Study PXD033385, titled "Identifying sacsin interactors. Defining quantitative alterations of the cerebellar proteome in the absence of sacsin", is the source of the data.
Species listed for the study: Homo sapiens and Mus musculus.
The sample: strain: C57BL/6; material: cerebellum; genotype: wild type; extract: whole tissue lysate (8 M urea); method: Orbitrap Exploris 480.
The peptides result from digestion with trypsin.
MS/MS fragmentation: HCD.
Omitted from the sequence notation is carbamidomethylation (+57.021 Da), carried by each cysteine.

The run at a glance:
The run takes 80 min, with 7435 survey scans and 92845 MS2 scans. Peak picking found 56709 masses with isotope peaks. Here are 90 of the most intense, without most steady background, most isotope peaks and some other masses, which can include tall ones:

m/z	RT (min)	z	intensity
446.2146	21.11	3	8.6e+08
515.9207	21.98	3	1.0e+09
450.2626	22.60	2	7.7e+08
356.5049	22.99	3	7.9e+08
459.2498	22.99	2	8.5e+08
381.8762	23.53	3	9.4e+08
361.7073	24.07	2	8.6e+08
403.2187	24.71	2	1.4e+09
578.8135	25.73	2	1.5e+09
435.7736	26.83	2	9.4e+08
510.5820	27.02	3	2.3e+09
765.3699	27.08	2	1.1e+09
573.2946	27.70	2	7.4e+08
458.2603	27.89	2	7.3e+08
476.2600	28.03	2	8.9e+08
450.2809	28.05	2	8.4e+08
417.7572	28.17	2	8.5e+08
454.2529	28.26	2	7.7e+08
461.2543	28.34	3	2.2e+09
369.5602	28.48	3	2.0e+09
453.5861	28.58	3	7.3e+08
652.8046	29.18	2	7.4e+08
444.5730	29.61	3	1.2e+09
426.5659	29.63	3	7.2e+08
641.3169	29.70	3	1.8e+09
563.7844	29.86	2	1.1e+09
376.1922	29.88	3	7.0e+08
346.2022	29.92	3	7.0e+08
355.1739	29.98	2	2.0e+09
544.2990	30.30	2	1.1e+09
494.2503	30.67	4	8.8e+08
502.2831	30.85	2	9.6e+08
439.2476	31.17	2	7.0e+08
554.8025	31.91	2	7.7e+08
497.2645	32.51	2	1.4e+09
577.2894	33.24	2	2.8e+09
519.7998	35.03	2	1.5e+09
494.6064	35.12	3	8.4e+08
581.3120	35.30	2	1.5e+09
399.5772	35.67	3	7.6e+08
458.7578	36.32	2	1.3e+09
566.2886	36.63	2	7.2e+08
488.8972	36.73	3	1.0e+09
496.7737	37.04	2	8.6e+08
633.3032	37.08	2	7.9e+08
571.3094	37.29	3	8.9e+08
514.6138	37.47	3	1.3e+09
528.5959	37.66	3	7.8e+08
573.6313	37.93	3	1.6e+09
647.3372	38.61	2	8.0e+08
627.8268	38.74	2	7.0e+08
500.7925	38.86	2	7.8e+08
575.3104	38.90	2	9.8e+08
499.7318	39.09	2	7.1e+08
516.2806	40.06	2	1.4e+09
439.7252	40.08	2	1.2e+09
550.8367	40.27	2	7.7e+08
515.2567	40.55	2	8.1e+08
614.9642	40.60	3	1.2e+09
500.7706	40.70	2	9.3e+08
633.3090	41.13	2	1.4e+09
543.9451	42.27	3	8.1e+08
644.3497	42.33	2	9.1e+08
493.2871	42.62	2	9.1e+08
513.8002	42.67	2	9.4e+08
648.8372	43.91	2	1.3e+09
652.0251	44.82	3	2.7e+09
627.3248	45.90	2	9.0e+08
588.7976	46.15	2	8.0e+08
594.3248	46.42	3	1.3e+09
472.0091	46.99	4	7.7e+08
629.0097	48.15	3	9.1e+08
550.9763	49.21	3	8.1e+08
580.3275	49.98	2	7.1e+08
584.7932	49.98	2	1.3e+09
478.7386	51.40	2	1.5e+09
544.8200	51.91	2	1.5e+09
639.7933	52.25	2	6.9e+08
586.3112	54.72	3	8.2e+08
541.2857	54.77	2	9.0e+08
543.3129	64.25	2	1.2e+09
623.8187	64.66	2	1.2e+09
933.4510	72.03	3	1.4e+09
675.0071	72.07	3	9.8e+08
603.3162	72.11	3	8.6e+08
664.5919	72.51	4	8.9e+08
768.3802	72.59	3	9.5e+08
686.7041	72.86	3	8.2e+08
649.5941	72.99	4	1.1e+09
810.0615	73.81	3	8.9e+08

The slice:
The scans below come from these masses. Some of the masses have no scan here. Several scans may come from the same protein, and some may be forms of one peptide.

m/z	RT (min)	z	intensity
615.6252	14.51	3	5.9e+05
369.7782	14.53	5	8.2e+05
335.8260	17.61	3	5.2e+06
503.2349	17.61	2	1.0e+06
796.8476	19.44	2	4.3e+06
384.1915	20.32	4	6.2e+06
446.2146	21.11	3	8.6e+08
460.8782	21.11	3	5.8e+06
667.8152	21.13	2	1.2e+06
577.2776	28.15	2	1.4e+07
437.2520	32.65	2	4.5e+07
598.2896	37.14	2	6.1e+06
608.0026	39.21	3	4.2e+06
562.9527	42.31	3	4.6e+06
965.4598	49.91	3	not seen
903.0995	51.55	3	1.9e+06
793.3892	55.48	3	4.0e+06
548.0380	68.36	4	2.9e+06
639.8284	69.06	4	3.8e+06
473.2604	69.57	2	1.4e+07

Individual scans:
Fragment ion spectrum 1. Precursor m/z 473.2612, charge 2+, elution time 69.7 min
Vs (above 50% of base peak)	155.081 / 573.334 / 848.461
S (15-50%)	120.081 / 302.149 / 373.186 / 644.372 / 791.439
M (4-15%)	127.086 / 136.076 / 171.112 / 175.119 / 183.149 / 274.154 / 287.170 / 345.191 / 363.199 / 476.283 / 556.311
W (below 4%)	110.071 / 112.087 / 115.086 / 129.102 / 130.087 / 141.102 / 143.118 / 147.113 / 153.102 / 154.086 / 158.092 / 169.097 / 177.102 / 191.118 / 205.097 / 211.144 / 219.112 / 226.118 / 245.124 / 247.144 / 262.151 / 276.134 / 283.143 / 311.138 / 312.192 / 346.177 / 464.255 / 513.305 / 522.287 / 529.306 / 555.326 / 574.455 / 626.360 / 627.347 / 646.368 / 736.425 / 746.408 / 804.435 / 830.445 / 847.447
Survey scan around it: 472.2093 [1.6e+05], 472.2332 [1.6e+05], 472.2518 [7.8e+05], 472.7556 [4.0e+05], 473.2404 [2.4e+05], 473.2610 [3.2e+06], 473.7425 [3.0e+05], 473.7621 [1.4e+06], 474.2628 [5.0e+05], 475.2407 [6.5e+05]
What it could be:
1. [Acetyl]-MKALDGLR, probability 55%
2. MK[Acetyl]ALDGLR, probability 10%
Localization is not certain.
Explained peaks under the best match: y1 (175.119); y5 (573.334); y5²⁺ (287.170); y6 (644.372); b2 (302.149); b3 (373.186); y1-NH3 (158.092); y5-H2O (555.326); y5-NH3 (556.311); y6-H2O (626.360); y6-NH3 (627.347); a2 (274.154); a3 (345.191); parent-H2O²⁺ (464.255); GL-CO internal (143.118); GL internal (171.112); imm(R-NH3) (112.087)

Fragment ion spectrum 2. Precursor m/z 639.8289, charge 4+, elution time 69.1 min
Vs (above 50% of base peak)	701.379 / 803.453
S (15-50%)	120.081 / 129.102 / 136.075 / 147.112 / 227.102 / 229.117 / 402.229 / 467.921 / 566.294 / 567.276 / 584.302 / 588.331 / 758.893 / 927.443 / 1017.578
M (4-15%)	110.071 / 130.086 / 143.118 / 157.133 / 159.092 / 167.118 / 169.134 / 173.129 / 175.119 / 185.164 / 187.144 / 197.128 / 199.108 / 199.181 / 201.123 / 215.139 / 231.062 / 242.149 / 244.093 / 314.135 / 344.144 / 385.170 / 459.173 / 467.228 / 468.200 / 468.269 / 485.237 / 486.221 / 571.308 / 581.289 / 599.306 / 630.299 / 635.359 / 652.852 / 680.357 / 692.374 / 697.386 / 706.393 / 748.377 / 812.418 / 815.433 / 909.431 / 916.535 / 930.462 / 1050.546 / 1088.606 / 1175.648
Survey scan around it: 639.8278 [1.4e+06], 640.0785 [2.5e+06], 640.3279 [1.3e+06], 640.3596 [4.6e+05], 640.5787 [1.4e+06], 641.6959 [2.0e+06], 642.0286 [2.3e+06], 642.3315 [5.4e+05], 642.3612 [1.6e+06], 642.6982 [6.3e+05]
What it could be:
1. QLENVLDDLDPESATLPAGFRQK, probability 99%
Explained peaks: y1 (147.112); y5 (635.359); y6 (706.393); y7 (803.453); y7²⁺ (402.229); y8 (916.535); y9 (1017.578); y10 (1088.606); y11 (1175.648); y11²⁺ (588.331); y12²⁺ (652.852); y13²⁺ (701.379); y13³⁺ (467.921); y14²⁺ (758.893); y15²⁺ (815.433); y17²⁺ (930.462); b2 (242.149); b4 (485.237); b5 (584.302); b6 (697.386); b7 (812.418); b8 (927.443); y1-H2O (129.102); y1-NH3 (130.086); y13-H2O²⁺ (692.374); b4-H2O (467.228); b5-H2O (566.294); b5-NH3 (567.276); b6-NH3 (680.357); b8-H2O (909.431); TL-CO internal (187.144); TL-H2O internal (197.128); PE-CO internal (199.108); LD-CO internal (201.123); TL internal (215.139); PE internal (227.102); LD internal (229.117); DD internal (231.062); EN internal (244.093); PES internal (314.135); LDD internal (344.144); PESA internal (385.170); DDLD internal (459.173); PESAT internal (486.221); PESATL internal (599.306); imm(F) (120.081)

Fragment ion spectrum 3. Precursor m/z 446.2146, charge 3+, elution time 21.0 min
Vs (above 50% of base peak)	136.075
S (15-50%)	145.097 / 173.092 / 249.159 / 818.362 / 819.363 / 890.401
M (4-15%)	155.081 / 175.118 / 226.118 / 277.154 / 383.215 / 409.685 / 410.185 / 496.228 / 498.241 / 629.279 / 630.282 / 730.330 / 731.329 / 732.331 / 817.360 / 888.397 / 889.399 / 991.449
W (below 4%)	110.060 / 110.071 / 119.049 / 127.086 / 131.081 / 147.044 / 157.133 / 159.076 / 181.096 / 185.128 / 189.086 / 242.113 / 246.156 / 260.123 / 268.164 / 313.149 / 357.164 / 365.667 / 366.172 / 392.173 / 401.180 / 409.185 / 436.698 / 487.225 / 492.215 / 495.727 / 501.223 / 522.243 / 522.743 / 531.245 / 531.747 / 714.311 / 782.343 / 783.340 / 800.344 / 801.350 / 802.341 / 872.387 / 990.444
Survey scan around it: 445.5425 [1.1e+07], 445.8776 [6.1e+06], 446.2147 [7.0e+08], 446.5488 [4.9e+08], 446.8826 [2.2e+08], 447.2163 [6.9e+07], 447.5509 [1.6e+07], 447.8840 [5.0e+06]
What it could be:
1. YLATASTMDHAR, probability 99%
Explained peaks: y1 (175.118); y2 (246.156); y3 (383.215); y4 (498.241); y5 (629.279); y6 (730.330); y6²⁺ (365.667); y7 (817.360); y7²⁺ (409.185); y8 (888.397); b2 (277.154); a2 (249.159); AS-CO internal (131.081); AT-CO internal (145.097); AT-H2O internal (155.081); LA-CO internal (157.133); AS internal (159.076); AT internal (173.092); LA internal (185.128); ST internal (189.086); TAS-H2O internal (242.113); TAS internal (260.123); imm(H) (110.071); imm(Y) (136.075)

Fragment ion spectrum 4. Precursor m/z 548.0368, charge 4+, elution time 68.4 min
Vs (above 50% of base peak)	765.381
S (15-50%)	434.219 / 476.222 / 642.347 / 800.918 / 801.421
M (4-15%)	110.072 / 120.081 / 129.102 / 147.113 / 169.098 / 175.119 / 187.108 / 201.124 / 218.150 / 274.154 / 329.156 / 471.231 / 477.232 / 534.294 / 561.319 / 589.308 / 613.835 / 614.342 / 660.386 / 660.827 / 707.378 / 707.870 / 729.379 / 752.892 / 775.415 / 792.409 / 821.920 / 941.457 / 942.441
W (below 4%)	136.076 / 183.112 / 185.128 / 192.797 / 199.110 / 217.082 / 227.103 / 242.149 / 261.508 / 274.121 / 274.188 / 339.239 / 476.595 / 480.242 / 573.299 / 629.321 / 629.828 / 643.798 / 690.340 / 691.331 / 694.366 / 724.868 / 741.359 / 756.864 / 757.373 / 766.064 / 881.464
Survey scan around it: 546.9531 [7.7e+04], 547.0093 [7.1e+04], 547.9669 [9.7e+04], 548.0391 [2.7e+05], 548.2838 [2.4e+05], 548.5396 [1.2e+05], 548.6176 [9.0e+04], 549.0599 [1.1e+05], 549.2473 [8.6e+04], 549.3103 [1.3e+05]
What it could be:
1. RGDFIPGLRVDGMDILCVR, probability 99%
Explained peaks: y1 (175.119); y2 (274.188); y3 (434.219); y4²⁺ (274.154); y5 (660.386); y6 (775.415); y14²⁺ (800.918); b3 (329.156); b4 (476.222); b5 (589.308); b11²⁺ (613.835); b12²⁺ (642.347); b13²⁺ (707.870); b14²⁺ (765.381); b15²⁺ (821.920); y14-NH3²⁺ (792.409); b14-NH3²⁺ (756.864); a5 (561.319); LC internal (274.121); imm(F) (120.081); b11²⁺ isotope (614.342); y14²⁺ isotope (801.421)

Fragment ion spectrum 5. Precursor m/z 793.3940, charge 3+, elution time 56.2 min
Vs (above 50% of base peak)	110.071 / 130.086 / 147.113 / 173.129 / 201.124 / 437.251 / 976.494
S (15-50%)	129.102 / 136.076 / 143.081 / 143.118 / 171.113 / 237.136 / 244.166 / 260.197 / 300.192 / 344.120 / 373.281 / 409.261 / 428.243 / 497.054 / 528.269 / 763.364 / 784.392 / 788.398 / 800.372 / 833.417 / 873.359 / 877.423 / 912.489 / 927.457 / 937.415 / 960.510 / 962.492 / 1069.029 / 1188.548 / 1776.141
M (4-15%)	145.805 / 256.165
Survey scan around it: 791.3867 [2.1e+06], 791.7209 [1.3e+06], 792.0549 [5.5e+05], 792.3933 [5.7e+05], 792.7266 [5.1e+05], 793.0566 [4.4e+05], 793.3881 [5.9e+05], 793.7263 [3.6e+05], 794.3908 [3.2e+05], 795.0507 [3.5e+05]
What it could be: unidentified

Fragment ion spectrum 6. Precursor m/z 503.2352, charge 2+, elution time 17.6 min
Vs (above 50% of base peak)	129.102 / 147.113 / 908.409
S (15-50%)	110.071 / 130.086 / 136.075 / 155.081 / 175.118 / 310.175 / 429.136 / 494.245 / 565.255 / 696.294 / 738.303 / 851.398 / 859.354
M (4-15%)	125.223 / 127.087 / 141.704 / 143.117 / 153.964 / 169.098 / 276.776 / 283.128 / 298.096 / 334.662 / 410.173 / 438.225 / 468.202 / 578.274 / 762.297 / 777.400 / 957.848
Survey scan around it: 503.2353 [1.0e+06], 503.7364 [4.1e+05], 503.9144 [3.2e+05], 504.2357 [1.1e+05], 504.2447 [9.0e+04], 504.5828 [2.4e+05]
What it could be:
1. PGLCHMYK, probability 99%
Explained peaks: y1 (147.113); y2 (310.175); y4 (578.274); y5 (738.303); y7 (908.409); b2 (155.081); b5 (565.255); b5²⁺ (283.128); b6 (696.294); b7 (859.354); y1-H2O (129.102); y1-NH3 (130.086); a2 (127.087); CH internal (298.096); CHM internal (429.136); GLCH internal (468.202); imm(H) (110.071); imm(Y) (136.075)

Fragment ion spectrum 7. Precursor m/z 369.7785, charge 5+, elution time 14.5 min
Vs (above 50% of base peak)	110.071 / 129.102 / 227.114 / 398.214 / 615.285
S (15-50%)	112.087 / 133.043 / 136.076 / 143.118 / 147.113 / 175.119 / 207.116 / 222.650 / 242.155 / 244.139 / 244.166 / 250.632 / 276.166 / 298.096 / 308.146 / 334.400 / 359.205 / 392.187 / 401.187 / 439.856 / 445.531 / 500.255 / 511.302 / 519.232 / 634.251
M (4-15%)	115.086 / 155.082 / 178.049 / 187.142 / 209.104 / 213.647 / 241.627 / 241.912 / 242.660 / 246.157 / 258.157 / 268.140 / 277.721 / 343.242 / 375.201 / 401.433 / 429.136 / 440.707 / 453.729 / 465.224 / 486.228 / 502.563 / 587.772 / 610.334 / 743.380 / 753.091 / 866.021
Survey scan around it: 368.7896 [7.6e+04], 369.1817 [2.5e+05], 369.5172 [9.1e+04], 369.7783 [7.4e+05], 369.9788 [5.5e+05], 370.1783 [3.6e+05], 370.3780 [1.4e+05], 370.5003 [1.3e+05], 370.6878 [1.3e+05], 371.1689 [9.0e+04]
What it could be:
1. SRPGLCHMYKDSHTR, probability 99%
Explained peaks: y1 (175.119); y2 (276.166); y3²⁺ (207.116); y4 (500.255); y4²⁺ (250.632); y5 (615.285); y5²⁺ (308.146); y6 (743.380); y7²⁺ (453.729); y9²⁺ (587.772); y9³⁺ (392.187); y10³⁺ (445.531); b2 (244.139); b4 (398.214); b5 (511.302); y2-H2O (258.157); y4-H2O²⁺ (241.627); b2-NH3 (227.114); PG internal (155.082); CH internal (298.096); CHM internal (429.136); imm(H) (110.071); imm(R-NH3) (112.087); imm(C(cam)) (133.043); imm(Y) (136.076)

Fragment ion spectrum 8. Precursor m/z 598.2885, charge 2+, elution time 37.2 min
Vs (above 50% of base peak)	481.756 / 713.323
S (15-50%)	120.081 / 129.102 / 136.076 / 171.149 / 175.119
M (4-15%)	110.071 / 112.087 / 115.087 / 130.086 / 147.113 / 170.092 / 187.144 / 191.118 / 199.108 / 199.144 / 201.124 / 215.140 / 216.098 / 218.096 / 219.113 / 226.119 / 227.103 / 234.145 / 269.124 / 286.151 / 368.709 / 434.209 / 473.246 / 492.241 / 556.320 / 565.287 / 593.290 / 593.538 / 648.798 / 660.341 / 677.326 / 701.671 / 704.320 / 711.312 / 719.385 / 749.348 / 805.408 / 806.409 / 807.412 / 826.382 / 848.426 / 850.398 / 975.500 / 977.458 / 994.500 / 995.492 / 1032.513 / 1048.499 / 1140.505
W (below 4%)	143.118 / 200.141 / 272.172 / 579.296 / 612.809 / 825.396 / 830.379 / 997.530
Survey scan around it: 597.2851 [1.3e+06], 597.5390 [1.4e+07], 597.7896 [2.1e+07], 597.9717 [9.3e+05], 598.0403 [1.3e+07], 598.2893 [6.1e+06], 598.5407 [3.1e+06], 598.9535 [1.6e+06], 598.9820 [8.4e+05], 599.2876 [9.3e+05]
What it could be:
1. FAEVCEALEK, probability 99%
Explained peaks: y1 (147.113); y6 (749.348); y7 (848.426); y8 (977.458); y9 (1048.499); b2 (219.113); y1-H2O (129.102); y1-NH3 (130.086); a2 (191.118); imm(F) (120.081)

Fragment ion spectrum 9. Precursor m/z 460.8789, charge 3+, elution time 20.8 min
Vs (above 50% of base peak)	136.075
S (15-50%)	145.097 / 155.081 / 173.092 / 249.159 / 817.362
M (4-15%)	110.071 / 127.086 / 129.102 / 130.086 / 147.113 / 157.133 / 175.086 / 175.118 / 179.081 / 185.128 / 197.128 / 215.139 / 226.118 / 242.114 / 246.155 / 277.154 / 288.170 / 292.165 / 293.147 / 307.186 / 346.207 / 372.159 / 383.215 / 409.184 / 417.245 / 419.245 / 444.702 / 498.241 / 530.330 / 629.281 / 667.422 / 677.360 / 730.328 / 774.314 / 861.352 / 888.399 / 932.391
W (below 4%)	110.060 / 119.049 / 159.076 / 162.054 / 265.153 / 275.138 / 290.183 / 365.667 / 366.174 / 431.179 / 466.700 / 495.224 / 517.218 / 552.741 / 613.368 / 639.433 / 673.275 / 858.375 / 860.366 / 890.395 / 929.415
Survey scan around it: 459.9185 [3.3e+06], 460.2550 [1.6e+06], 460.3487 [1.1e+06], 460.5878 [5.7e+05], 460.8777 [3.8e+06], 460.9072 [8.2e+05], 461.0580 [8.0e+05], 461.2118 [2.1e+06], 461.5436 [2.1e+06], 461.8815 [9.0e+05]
Relative to scan 3, the neutral mass is about 43.99 Da heavier. Recurring here: scan 3's b2, y1, y2, y3 and y4. Shifted by that mass, divided by the ion's charge: scan 3's y6 to 774.314, y7 to 861.352, y7²⁺ to 431.179, y8 to 932.391.
What it could be:
1. YLATAST[Formyl]M[Oxidation]DHAR, probability 75%
2. YLATAS[Formyl]TM[Oxidation]DHAR, probability 15%
Localization is not certain.
Explained peaks under the best match: y1 (175.118); y2 (246.155); y3 (383.215); y4 (498.241); y6 (774.314); y7 (861.352); y7²⁺ (431.179); y8 (932.391); y8²⁺ (466.700); y9²⁺ (517.218); y10²⁺ (552.741); b2 (277.154); a2 (249.159); imm(H) (110.071); imm(Y) (136.075)

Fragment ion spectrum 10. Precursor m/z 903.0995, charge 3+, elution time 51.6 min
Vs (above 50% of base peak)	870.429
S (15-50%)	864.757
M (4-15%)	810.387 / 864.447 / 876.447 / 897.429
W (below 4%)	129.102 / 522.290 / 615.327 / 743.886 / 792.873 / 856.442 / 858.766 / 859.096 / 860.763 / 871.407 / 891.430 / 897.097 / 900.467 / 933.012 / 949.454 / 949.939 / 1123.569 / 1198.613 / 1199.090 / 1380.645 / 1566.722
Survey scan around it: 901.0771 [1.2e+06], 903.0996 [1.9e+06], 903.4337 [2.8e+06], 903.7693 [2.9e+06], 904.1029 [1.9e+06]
What it could be:
1. GRGLSLSRFS[Phospho]WGAEGQKPGFGYGGR, probability 20%
2. GRGLS[Phospho]LSRFSWGAEGQKPGFGYGGR, probability 20%
3. GRGLSLS[Phospho]RFSWGAEGQKPGFGYGGR, probability 20%
Localization is not certain.
Explained peaks under the best match: y8 (810.387); y11 (1123.569); y14 (1380.645); y15 (1566.722); b14²⁺ (792.873); b17²⁺ (949.454); y23-H3PO4²⁺ (1198.613); b10-H3PO4²⁺ (522.290); b11-H3PO4²⁺ (615.327); b14-H3PO4²⁺ (743.886); b17-H3PO4²⁺ (900.467); parent-H3PO4³⁺ (870.429); parent-H2O³⁺ (897.097); parent-NH3³⁺ (897.429)

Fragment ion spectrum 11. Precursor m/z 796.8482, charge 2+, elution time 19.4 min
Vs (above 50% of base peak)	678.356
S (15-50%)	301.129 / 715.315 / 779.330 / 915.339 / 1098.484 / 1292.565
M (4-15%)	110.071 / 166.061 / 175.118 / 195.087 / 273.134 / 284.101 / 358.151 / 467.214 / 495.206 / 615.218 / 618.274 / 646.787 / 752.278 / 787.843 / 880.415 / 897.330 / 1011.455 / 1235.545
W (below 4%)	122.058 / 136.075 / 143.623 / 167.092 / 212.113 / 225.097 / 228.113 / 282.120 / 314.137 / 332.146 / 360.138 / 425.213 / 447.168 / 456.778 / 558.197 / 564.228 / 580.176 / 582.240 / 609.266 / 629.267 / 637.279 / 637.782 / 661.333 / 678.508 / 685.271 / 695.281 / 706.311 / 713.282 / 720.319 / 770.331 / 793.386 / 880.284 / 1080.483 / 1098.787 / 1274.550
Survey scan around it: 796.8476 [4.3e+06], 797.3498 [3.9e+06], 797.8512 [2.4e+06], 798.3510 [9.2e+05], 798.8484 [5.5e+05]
What it could be:
1. YHGHSMSDPGVSYR, probability 99%
Explained peaks: y1 (175.118); y3 (425.213); y6 (678.356); y7 (793.386); y8 (880.415); y9 (1011.455); y10 (1098.484); y11 (1235.545); y11²⁺ (618.274); y12 (1292.565); y12²⁺ (646.787); y13²⁺ (715.315); b2 (301.129); b3 (358.151); b4 (495.206); b5 (582.240); b6 (713.282); b8 (915.339); y6-NH3 (661.333); y10-H2O (1080.483); y11-H2O²⁺ (609.266); y12-H2O (1274.550); y12-H2O²⁺ (637.782); y13-H2O²⁺ (706.311); b5-H2O (564.228); b8-H2O (897.330); a2 (273.134); a4 (467.214); parent-H2O²⁺ (787.843); HG-CO internal (167.092); HG internal (195.087); HS internal (225.097); GHS internal (282.120); HGH internal (332.146); imm(H) (110.071); imm(Y) (136.075)

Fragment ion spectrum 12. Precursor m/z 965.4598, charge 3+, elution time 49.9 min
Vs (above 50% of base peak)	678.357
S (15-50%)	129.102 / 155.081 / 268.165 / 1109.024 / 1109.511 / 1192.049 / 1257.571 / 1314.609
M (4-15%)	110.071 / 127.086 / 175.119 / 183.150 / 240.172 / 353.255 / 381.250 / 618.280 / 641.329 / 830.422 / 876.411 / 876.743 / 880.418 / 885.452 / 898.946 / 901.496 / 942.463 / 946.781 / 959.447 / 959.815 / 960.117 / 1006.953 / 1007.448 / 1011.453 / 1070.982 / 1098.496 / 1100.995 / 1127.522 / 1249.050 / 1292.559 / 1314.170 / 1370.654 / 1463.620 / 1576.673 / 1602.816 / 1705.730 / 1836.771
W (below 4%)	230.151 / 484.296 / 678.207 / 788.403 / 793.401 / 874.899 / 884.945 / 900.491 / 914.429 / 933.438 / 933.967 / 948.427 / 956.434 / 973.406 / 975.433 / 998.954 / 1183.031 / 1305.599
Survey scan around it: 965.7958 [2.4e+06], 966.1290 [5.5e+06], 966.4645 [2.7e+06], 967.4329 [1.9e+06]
Compared with scan 11, the neutral mass is about 1301.68 Da heavier. Shared peaks include scan 11's y1, y6, y8, y9, y10, y11²⁺ and y12. Moved by the same mass: scan 11's b2 to 1602.816 (b13 here).
What it could be:
1. GPILMELQTYRYHGHSMSDPGVSYR, probability 99%
Explained peaks: y1 (175.119); y6 (678.357); y8 (880.418); y9 (1011.453); y10 (1098.496); y11²⁺ (618.280); y12 (1292.559); y15²⁺ (874.899); y16²⁺ (956.434); y17²⁺ (1006.953); y18²⁺ (1070.982); y19²⁺ (1127.522); y20²⁺ (1192.049); y21²⁺ (1257.571); y22³⁺ (876.411); y23²⁺ (1370.654); b2 (155.081); b3 (268.165); b4 (381.250); b6 (641.329); b13 (1602.816); b14²⁺ (830.422); b15²⁺ (898.946); b16²⁺ (942.463); b19²⁺ (1109.024); y20-H2O²⁺ (1183.031); y21-NH3²⁺ (1249.050); y22-NH3²⁺ (1305.599); b13-NH3²⁺ (793.401); a2 (127.086); a3 (240.172); a4 (353.255); parent-H2O³⁺ (959.447); imm(H) (110.071); y22³⁺ isotope (876.743); y17²⁺ isotope (1007.448)

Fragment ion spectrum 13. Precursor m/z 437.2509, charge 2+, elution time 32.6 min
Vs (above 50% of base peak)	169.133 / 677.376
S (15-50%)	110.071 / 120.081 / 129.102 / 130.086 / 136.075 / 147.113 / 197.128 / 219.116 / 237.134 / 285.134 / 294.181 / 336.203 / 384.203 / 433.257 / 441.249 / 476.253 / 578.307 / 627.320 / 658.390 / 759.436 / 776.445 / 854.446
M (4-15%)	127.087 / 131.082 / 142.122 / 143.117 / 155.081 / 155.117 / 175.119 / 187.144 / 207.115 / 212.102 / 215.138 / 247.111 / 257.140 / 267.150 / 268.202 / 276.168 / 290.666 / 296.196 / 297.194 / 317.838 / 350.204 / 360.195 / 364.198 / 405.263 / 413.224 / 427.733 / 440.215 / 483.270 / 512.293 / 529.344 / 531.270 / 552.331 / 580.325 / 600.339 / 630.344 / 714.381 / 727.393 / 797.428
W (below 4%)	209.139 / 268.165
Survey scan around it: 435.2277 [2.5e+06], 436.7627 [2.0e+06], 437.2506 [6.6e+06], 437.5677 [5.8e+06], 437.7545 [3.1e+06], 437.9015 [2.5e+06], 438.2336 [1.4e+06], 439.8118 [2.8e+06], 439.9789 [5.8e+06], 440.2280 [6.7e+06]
What it could be:
1. PVVHFFK, probability 99%
Explained peaks: y1 (147.113); y2 (294.181); y3 (441.249); y4 (578.307); y5 (677.376); y6 (776.445); b2 (197.128); b3 (296.196); b4 (433.257); b5 (580.325); b5²⁺ (290.666); b6 (727.393); b6²⁺ (364.198); y1-H2O (129.102); y1-NH3 (130.086); y2-H2O (276.168); a2 (169.133); a3 (268.202); a4 (405.263); a5 (552.331); VH-CO internal (209.139); VH internal (237.134); HF-CO internal (257.140); HF internal (285.134); VVH internal (336.203); VHF internal (384.203); VVHF internal (483.270); VHFF internal (531.270); imm(H) (110.071); imm(F) (120.081)

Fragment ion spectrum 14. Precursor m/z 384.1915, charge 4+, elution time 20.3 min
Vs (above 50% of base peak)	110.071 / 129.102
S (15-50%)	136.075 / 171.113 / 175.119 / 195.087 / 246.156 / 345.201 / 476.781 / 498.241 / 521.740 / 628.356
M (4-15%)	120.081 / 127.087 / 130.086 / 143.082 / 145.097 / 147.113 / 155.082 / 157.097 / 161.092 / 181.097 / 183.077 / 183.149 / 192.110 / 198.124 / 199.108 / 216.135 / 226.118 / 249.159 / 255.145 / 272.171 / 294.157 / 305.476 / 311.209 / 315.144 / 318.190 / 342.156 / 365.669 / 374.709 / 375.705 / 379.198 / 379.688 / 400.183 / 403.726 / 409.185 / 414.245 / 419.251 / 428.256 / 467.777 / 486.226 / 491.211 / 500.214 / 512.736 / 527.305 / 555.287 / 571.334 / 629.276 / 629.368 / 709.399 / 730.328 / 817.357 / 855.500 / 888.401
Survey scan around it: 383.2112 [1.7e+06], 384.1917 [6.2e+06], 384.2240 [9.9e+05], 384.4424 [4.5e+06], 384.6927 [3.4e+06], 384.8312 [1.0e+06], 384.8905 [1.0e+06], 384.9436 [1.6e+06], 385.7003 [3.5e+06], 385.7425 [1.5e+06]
Against scan 3, this peptide measures about 197.11 Da heavier. The peaks in common include scan 3's y2, y4, y5, y6, y6²⁺, y7, y7²⁺ and y8.
What it could be:
1. SKYLAT[Dehydrated]ASTMDHAR, probability 90%
Explained peaks: y1 (175.119); y2 (246.156); y3²⁺ (192.110); y4 (498.241); y5 (629.276); y5²⁺ (315.144); y6 (730.328); y6²⁺ (365.669); y7 (817.357); y7²⁺ (409.185); y8 (888.401); y9²⁺ (486.226); y10²⁺ (521.740); b2 (216.135); b3 (379.198); y7-H2O²⁺ (400.183); y10-H2O²⁺ (512.736); b2-H2O (198.124); b2-NH3 (199.108); b3-H2O²⁺ (181.097); b6-H2O (628.356); parent-H2O⁴⁺ (379.688); AT[Dehydrated]-CO internal (127.087); AT[Dehydrated] internal (155.082); AT[Dehydrated]A internal (226.118); imm(H) (110.071); imm(Y) (136.075)

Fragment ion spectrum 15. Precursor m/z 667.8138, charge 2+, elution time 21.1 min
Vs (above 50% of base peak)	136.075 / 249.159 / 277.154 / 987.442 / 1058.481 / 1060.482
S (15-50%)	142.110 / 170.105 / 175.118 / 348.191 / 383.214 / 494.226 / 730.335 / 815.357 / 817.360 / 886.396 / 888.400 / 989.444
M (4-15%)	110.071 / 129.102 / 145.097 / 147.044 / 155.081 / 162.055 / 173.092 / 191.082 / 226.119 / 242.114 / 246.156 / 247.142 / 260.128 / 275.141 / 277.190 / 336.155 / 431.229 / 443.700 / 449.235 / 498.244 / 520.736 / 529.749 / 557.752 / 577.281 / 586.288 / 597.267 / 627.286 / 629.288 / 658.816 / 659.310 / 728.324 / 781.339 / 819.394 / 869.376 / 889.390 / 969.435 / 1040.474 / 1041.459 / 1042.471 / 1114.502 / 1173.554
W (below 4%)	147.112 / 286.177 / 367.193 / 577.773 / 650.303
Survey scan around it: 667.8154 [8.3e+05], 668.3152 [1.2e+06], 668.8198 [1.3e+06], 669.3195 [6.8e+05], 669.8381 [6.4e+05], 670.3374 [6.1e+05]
Compared with scan 3, this peptide measures about 2.01 Da lighter. The peaks in common include scan 3's b2, y1, y2, y3 and y4. Moved by the same mass: that scan's y6 to 728.324, y7 to 815.357, y8 to 886.396.
What it could be:
1. YLATAST[Dehydrated]M[Oxidation]DHAR, probability 85%
Explained peaks: y1 (175.118); y2 (246.156); y3 (383.214); y4 (498.244); y6 (728.324); y7 (815.357); y8 (886.396); y8²⁺ (443.700); y9 (987.442); y9²⁺ (494.226); y10 (1058.481); y10²⁺ (529.749); y11²⁺ (586.288); b2 (277.154); b3 (348.191); b4 (449.235); y5-H2O (627.286); y8-NH3 (869.376); y9-H2O (969.435); y10-H2O (1040.474); y10-NH3 (1041.459); y10-H2O²⁺ (520.736); y11-H2O²⁺ (577.281); y11-NH3²⁺ (577.773); b4-H2O (431.229); b8-H2O (819.394); a2 (249.159); parent-H2O²⁺ (658.816); parent-NH3²⁺ (659.310); AT-CO internal (145.097); AT internal (173.092); AST[Dehydrated] internal (242.114); TAS internal (260.128); LAT internal (286.177); imm(H) (110.071); imm(Y) (136.075); y10-NH3 isotope (1042.471)

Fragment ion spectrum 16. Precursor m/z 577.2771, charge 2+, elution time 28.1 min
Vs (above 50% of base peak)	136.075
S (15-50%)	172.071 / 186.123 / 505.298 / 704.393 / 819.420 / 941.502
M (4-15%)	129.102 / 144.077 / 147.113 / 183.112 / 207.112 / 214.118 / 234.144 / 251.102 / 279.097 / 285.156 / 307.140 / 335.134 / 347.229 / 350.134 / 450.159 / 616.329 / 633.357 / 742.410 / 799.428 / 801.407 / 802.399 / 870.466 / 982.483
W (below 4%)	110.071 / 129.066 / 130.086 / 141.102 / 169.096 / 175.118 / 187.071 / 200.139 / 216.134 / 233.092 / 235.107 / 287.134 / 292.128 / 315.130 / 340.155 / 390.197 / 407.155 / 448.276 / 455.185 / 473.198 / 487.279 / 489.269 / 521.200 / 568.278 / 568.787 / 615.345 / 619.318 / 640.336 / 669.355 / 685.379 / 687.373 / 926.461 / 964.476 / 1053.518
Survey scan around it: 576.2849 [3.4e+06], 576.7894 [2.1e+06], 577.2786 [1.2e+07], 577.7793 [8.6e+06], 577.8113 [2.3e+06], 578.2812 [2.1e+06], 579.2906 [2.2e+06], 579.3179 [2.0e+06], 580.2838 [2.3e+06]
What it could be:
1. [Carbamyl]-GAYDAQGTLSK, probability 90%
Explained peaks: y1 (147.113); y2 (234.144); y3 (347.229); y4 (448.276); y5 (505.298); y6 (633.357); y7 (704.393); y8 (819.420); y9 (982.483); y10 (1053.518); b2 (172.071); b3 (335.134); b4 (450.159); b5 (521.200); y1-H2O (129.102); y1-NH3 (130.086); y2-H2O (216.134); y6-H2O (615.345); y6-NH3 (616.329); y7-NH3 (687.373); y8-H2O (801.407); y8-NH3 (802.399); y9-H2O (964.476); a2 (144.077); a3 (307.140); DA internal (187.071); AY-CO internal (207.112); AY internal (235.107); YD-CO internal (251.102); YD internal (279.097); QGT internal (287.134); DAQ internal (315.130); AYD internal (350.134); imm(Y) (136.075)

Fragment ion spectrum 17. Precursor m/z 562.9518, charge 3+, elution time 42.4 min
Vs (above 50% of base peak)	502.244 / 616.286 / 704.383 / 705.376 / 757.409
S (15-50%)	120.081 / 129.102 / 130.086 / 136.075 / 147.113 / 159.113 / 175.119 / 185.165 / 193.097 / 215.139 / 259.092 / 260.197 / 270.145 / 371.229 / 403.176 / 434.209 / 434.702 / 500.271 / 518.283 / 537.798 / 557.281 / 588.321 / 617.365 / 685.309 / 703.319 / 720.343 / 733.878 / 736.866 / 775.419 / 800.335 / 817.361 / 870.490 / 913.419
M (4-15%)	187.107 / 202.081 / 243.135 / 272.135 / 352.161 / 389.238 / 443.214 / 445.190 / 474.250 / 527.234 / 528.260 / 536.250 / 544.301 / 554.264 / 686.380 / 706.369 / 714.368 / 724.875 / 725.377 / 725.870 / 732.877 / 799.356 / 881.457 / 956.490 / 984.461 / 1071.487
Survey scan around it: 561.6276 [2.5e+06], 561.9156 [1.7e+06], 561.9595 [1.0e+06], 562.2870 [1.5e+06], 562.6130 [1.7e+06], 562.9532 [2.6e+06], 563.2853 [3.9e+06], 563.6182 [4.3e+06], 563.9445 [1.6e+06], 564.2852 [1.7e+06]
What it could be: no peptide assigned

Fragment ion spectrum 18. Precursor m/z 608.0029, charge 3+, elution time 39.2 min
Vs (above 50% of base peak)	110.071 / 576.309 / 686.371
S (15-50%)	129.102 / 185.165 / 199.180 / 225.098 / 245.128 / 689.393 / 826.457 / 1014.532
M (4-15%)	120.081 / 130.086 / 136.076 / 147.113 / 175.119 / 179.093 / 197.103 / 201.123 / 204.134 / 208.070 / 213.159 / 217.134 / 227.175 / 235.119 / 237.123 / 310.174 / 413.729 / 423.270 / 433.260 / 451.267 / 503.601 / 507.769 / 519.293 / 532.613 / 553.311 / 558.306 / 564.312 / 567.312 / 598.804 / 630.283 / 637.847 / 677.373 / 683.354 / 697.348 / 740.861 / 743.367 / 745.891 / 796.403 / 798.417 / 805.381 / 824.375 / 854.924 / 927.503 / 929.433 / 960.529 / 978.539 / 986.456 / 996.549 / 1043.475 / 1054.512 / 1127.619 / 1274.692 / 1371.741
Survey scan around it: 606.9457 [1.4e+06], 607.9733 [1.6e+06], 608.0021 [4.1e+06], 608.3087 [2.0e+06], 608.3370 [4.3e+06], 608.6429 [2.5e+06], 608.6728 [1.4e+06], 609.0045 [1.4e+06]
What it could be:
1. LLSHPFLSTHLGSSVAR, probability 99%
Explained peaks: y1 (175.119); y5 (519.293); y6 (576.309); y7 (689.393); y8 (826.457); y8²⁺ (413.729); y9 (927.503); y10 (1014.532); y10²⁺ (507.769); y11 (1127.619); y11²⁺ (564.312); y12 (1274.692); y12²⁺ (637.847); y13 (1371.741); y13²⁺ (686.371); y14³⁺ (503.601); y15²⁺ (798.417); y15³⁺ (532.613); b2 (227.175); b4 (451.267); b9 (996.549); b10²⁺ (567.312); y6-H2O (558.306); y14-H2O²⁺ (745.891); b4-H2O (433.260); b4-H2O²⁺ (217.134); b6-H2O (677.373); b9-H2O (978.539); a2 (199.180); a4 (423.270); SH-CO internal (197.103); LS internal (201.123); SH internal (225.098); HP internal (235.119); PF internal (245.128); PFLSTH internal (683.354); imm(H) (110.071); imm(F) (120.081)

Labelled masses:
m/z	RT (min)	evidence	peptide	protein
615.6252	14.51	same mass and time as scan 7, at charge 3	SRPGLCHMYKDSHTR	Mbp
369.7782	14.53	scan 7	SRPGLCHMYKDSHTR	Mbp
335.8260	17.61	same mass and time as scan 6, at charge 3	PGLCHMYK	Mbp
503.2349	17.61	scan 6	PGLCHMYK	Mbp
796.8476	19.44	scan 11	YHGHSMSDPGVSYR	Pdha1 (or a close relative)
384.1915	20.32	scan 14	SKYLAT[Dehydrated]ASTMDHAR	Mbp (or a close relative)
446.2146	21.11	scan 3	YLATASTMDHAR	Mbp (or a close relative)
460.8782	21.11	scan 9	YLATAST[Formyl]M[Oxidation]DHAR (site uncertain)	Mbp (or a close relative)
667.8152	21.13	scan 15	YLATAST[Dehydrated]M[Oxidation]DHAR	Mbp (or a close relative)
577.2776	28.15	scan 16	[Carbamyl]-GAYDAQGTLSK	Mbp (or a close relative)
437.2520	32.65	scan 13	PVVHFFK	Mbp (or a close relative)
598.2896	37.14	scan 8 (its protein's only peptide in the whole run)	FAEVCEALEK	Ogfod1 (rests on one peptide)
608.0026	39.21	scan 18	LLSHPFLSTHLGSSVAR	Ppp1r16b
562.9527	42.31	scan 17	no label	-
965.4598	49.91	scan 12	GPILMELQTYRYHGHSMSDPGVSYR	Pdha1 (or a close relative)
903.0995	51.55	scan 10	GRGLSLSRFS[Phospho]WGAEGQKPGFGYGGR (only a guess)	Mbp (or a close relative), if the peptide is right
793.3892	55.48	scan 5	no label	-
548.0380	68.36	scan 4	RGDFIPGLRVDGMDILCVR	Pdha1
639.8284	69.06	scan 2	QLENVLDDLDPESATLPAGFRQK	Tmod2
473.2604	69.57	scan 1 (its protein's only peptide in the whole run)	[Acetyl]-MKALDGLR (uncertain)	Znf683, if the peptide is right (rests on one peptide)

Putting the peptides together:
- Scans 3, 6, 7, 9, 13, 14, 15 and 16: 6 peptides of Isoform 4 of Myelin basic protein (Mbp, P04370-4). These scans cover residues 11-24, 74-88, 109-115 and 167-177 of its 195 residues. 4 of the peptides could also come from a close relative. Scan 10 may belong here too.
- Scans 4, 11 and 12: 3 peptides of Pyruvate dehydrogenase E1 component subunit alpha, somatic form, mitochondrial (Pdha1, P35486). These scans cover residues 245-263 and 278-302 of its 390 residues. 2 of the peptides could also come from a close relative.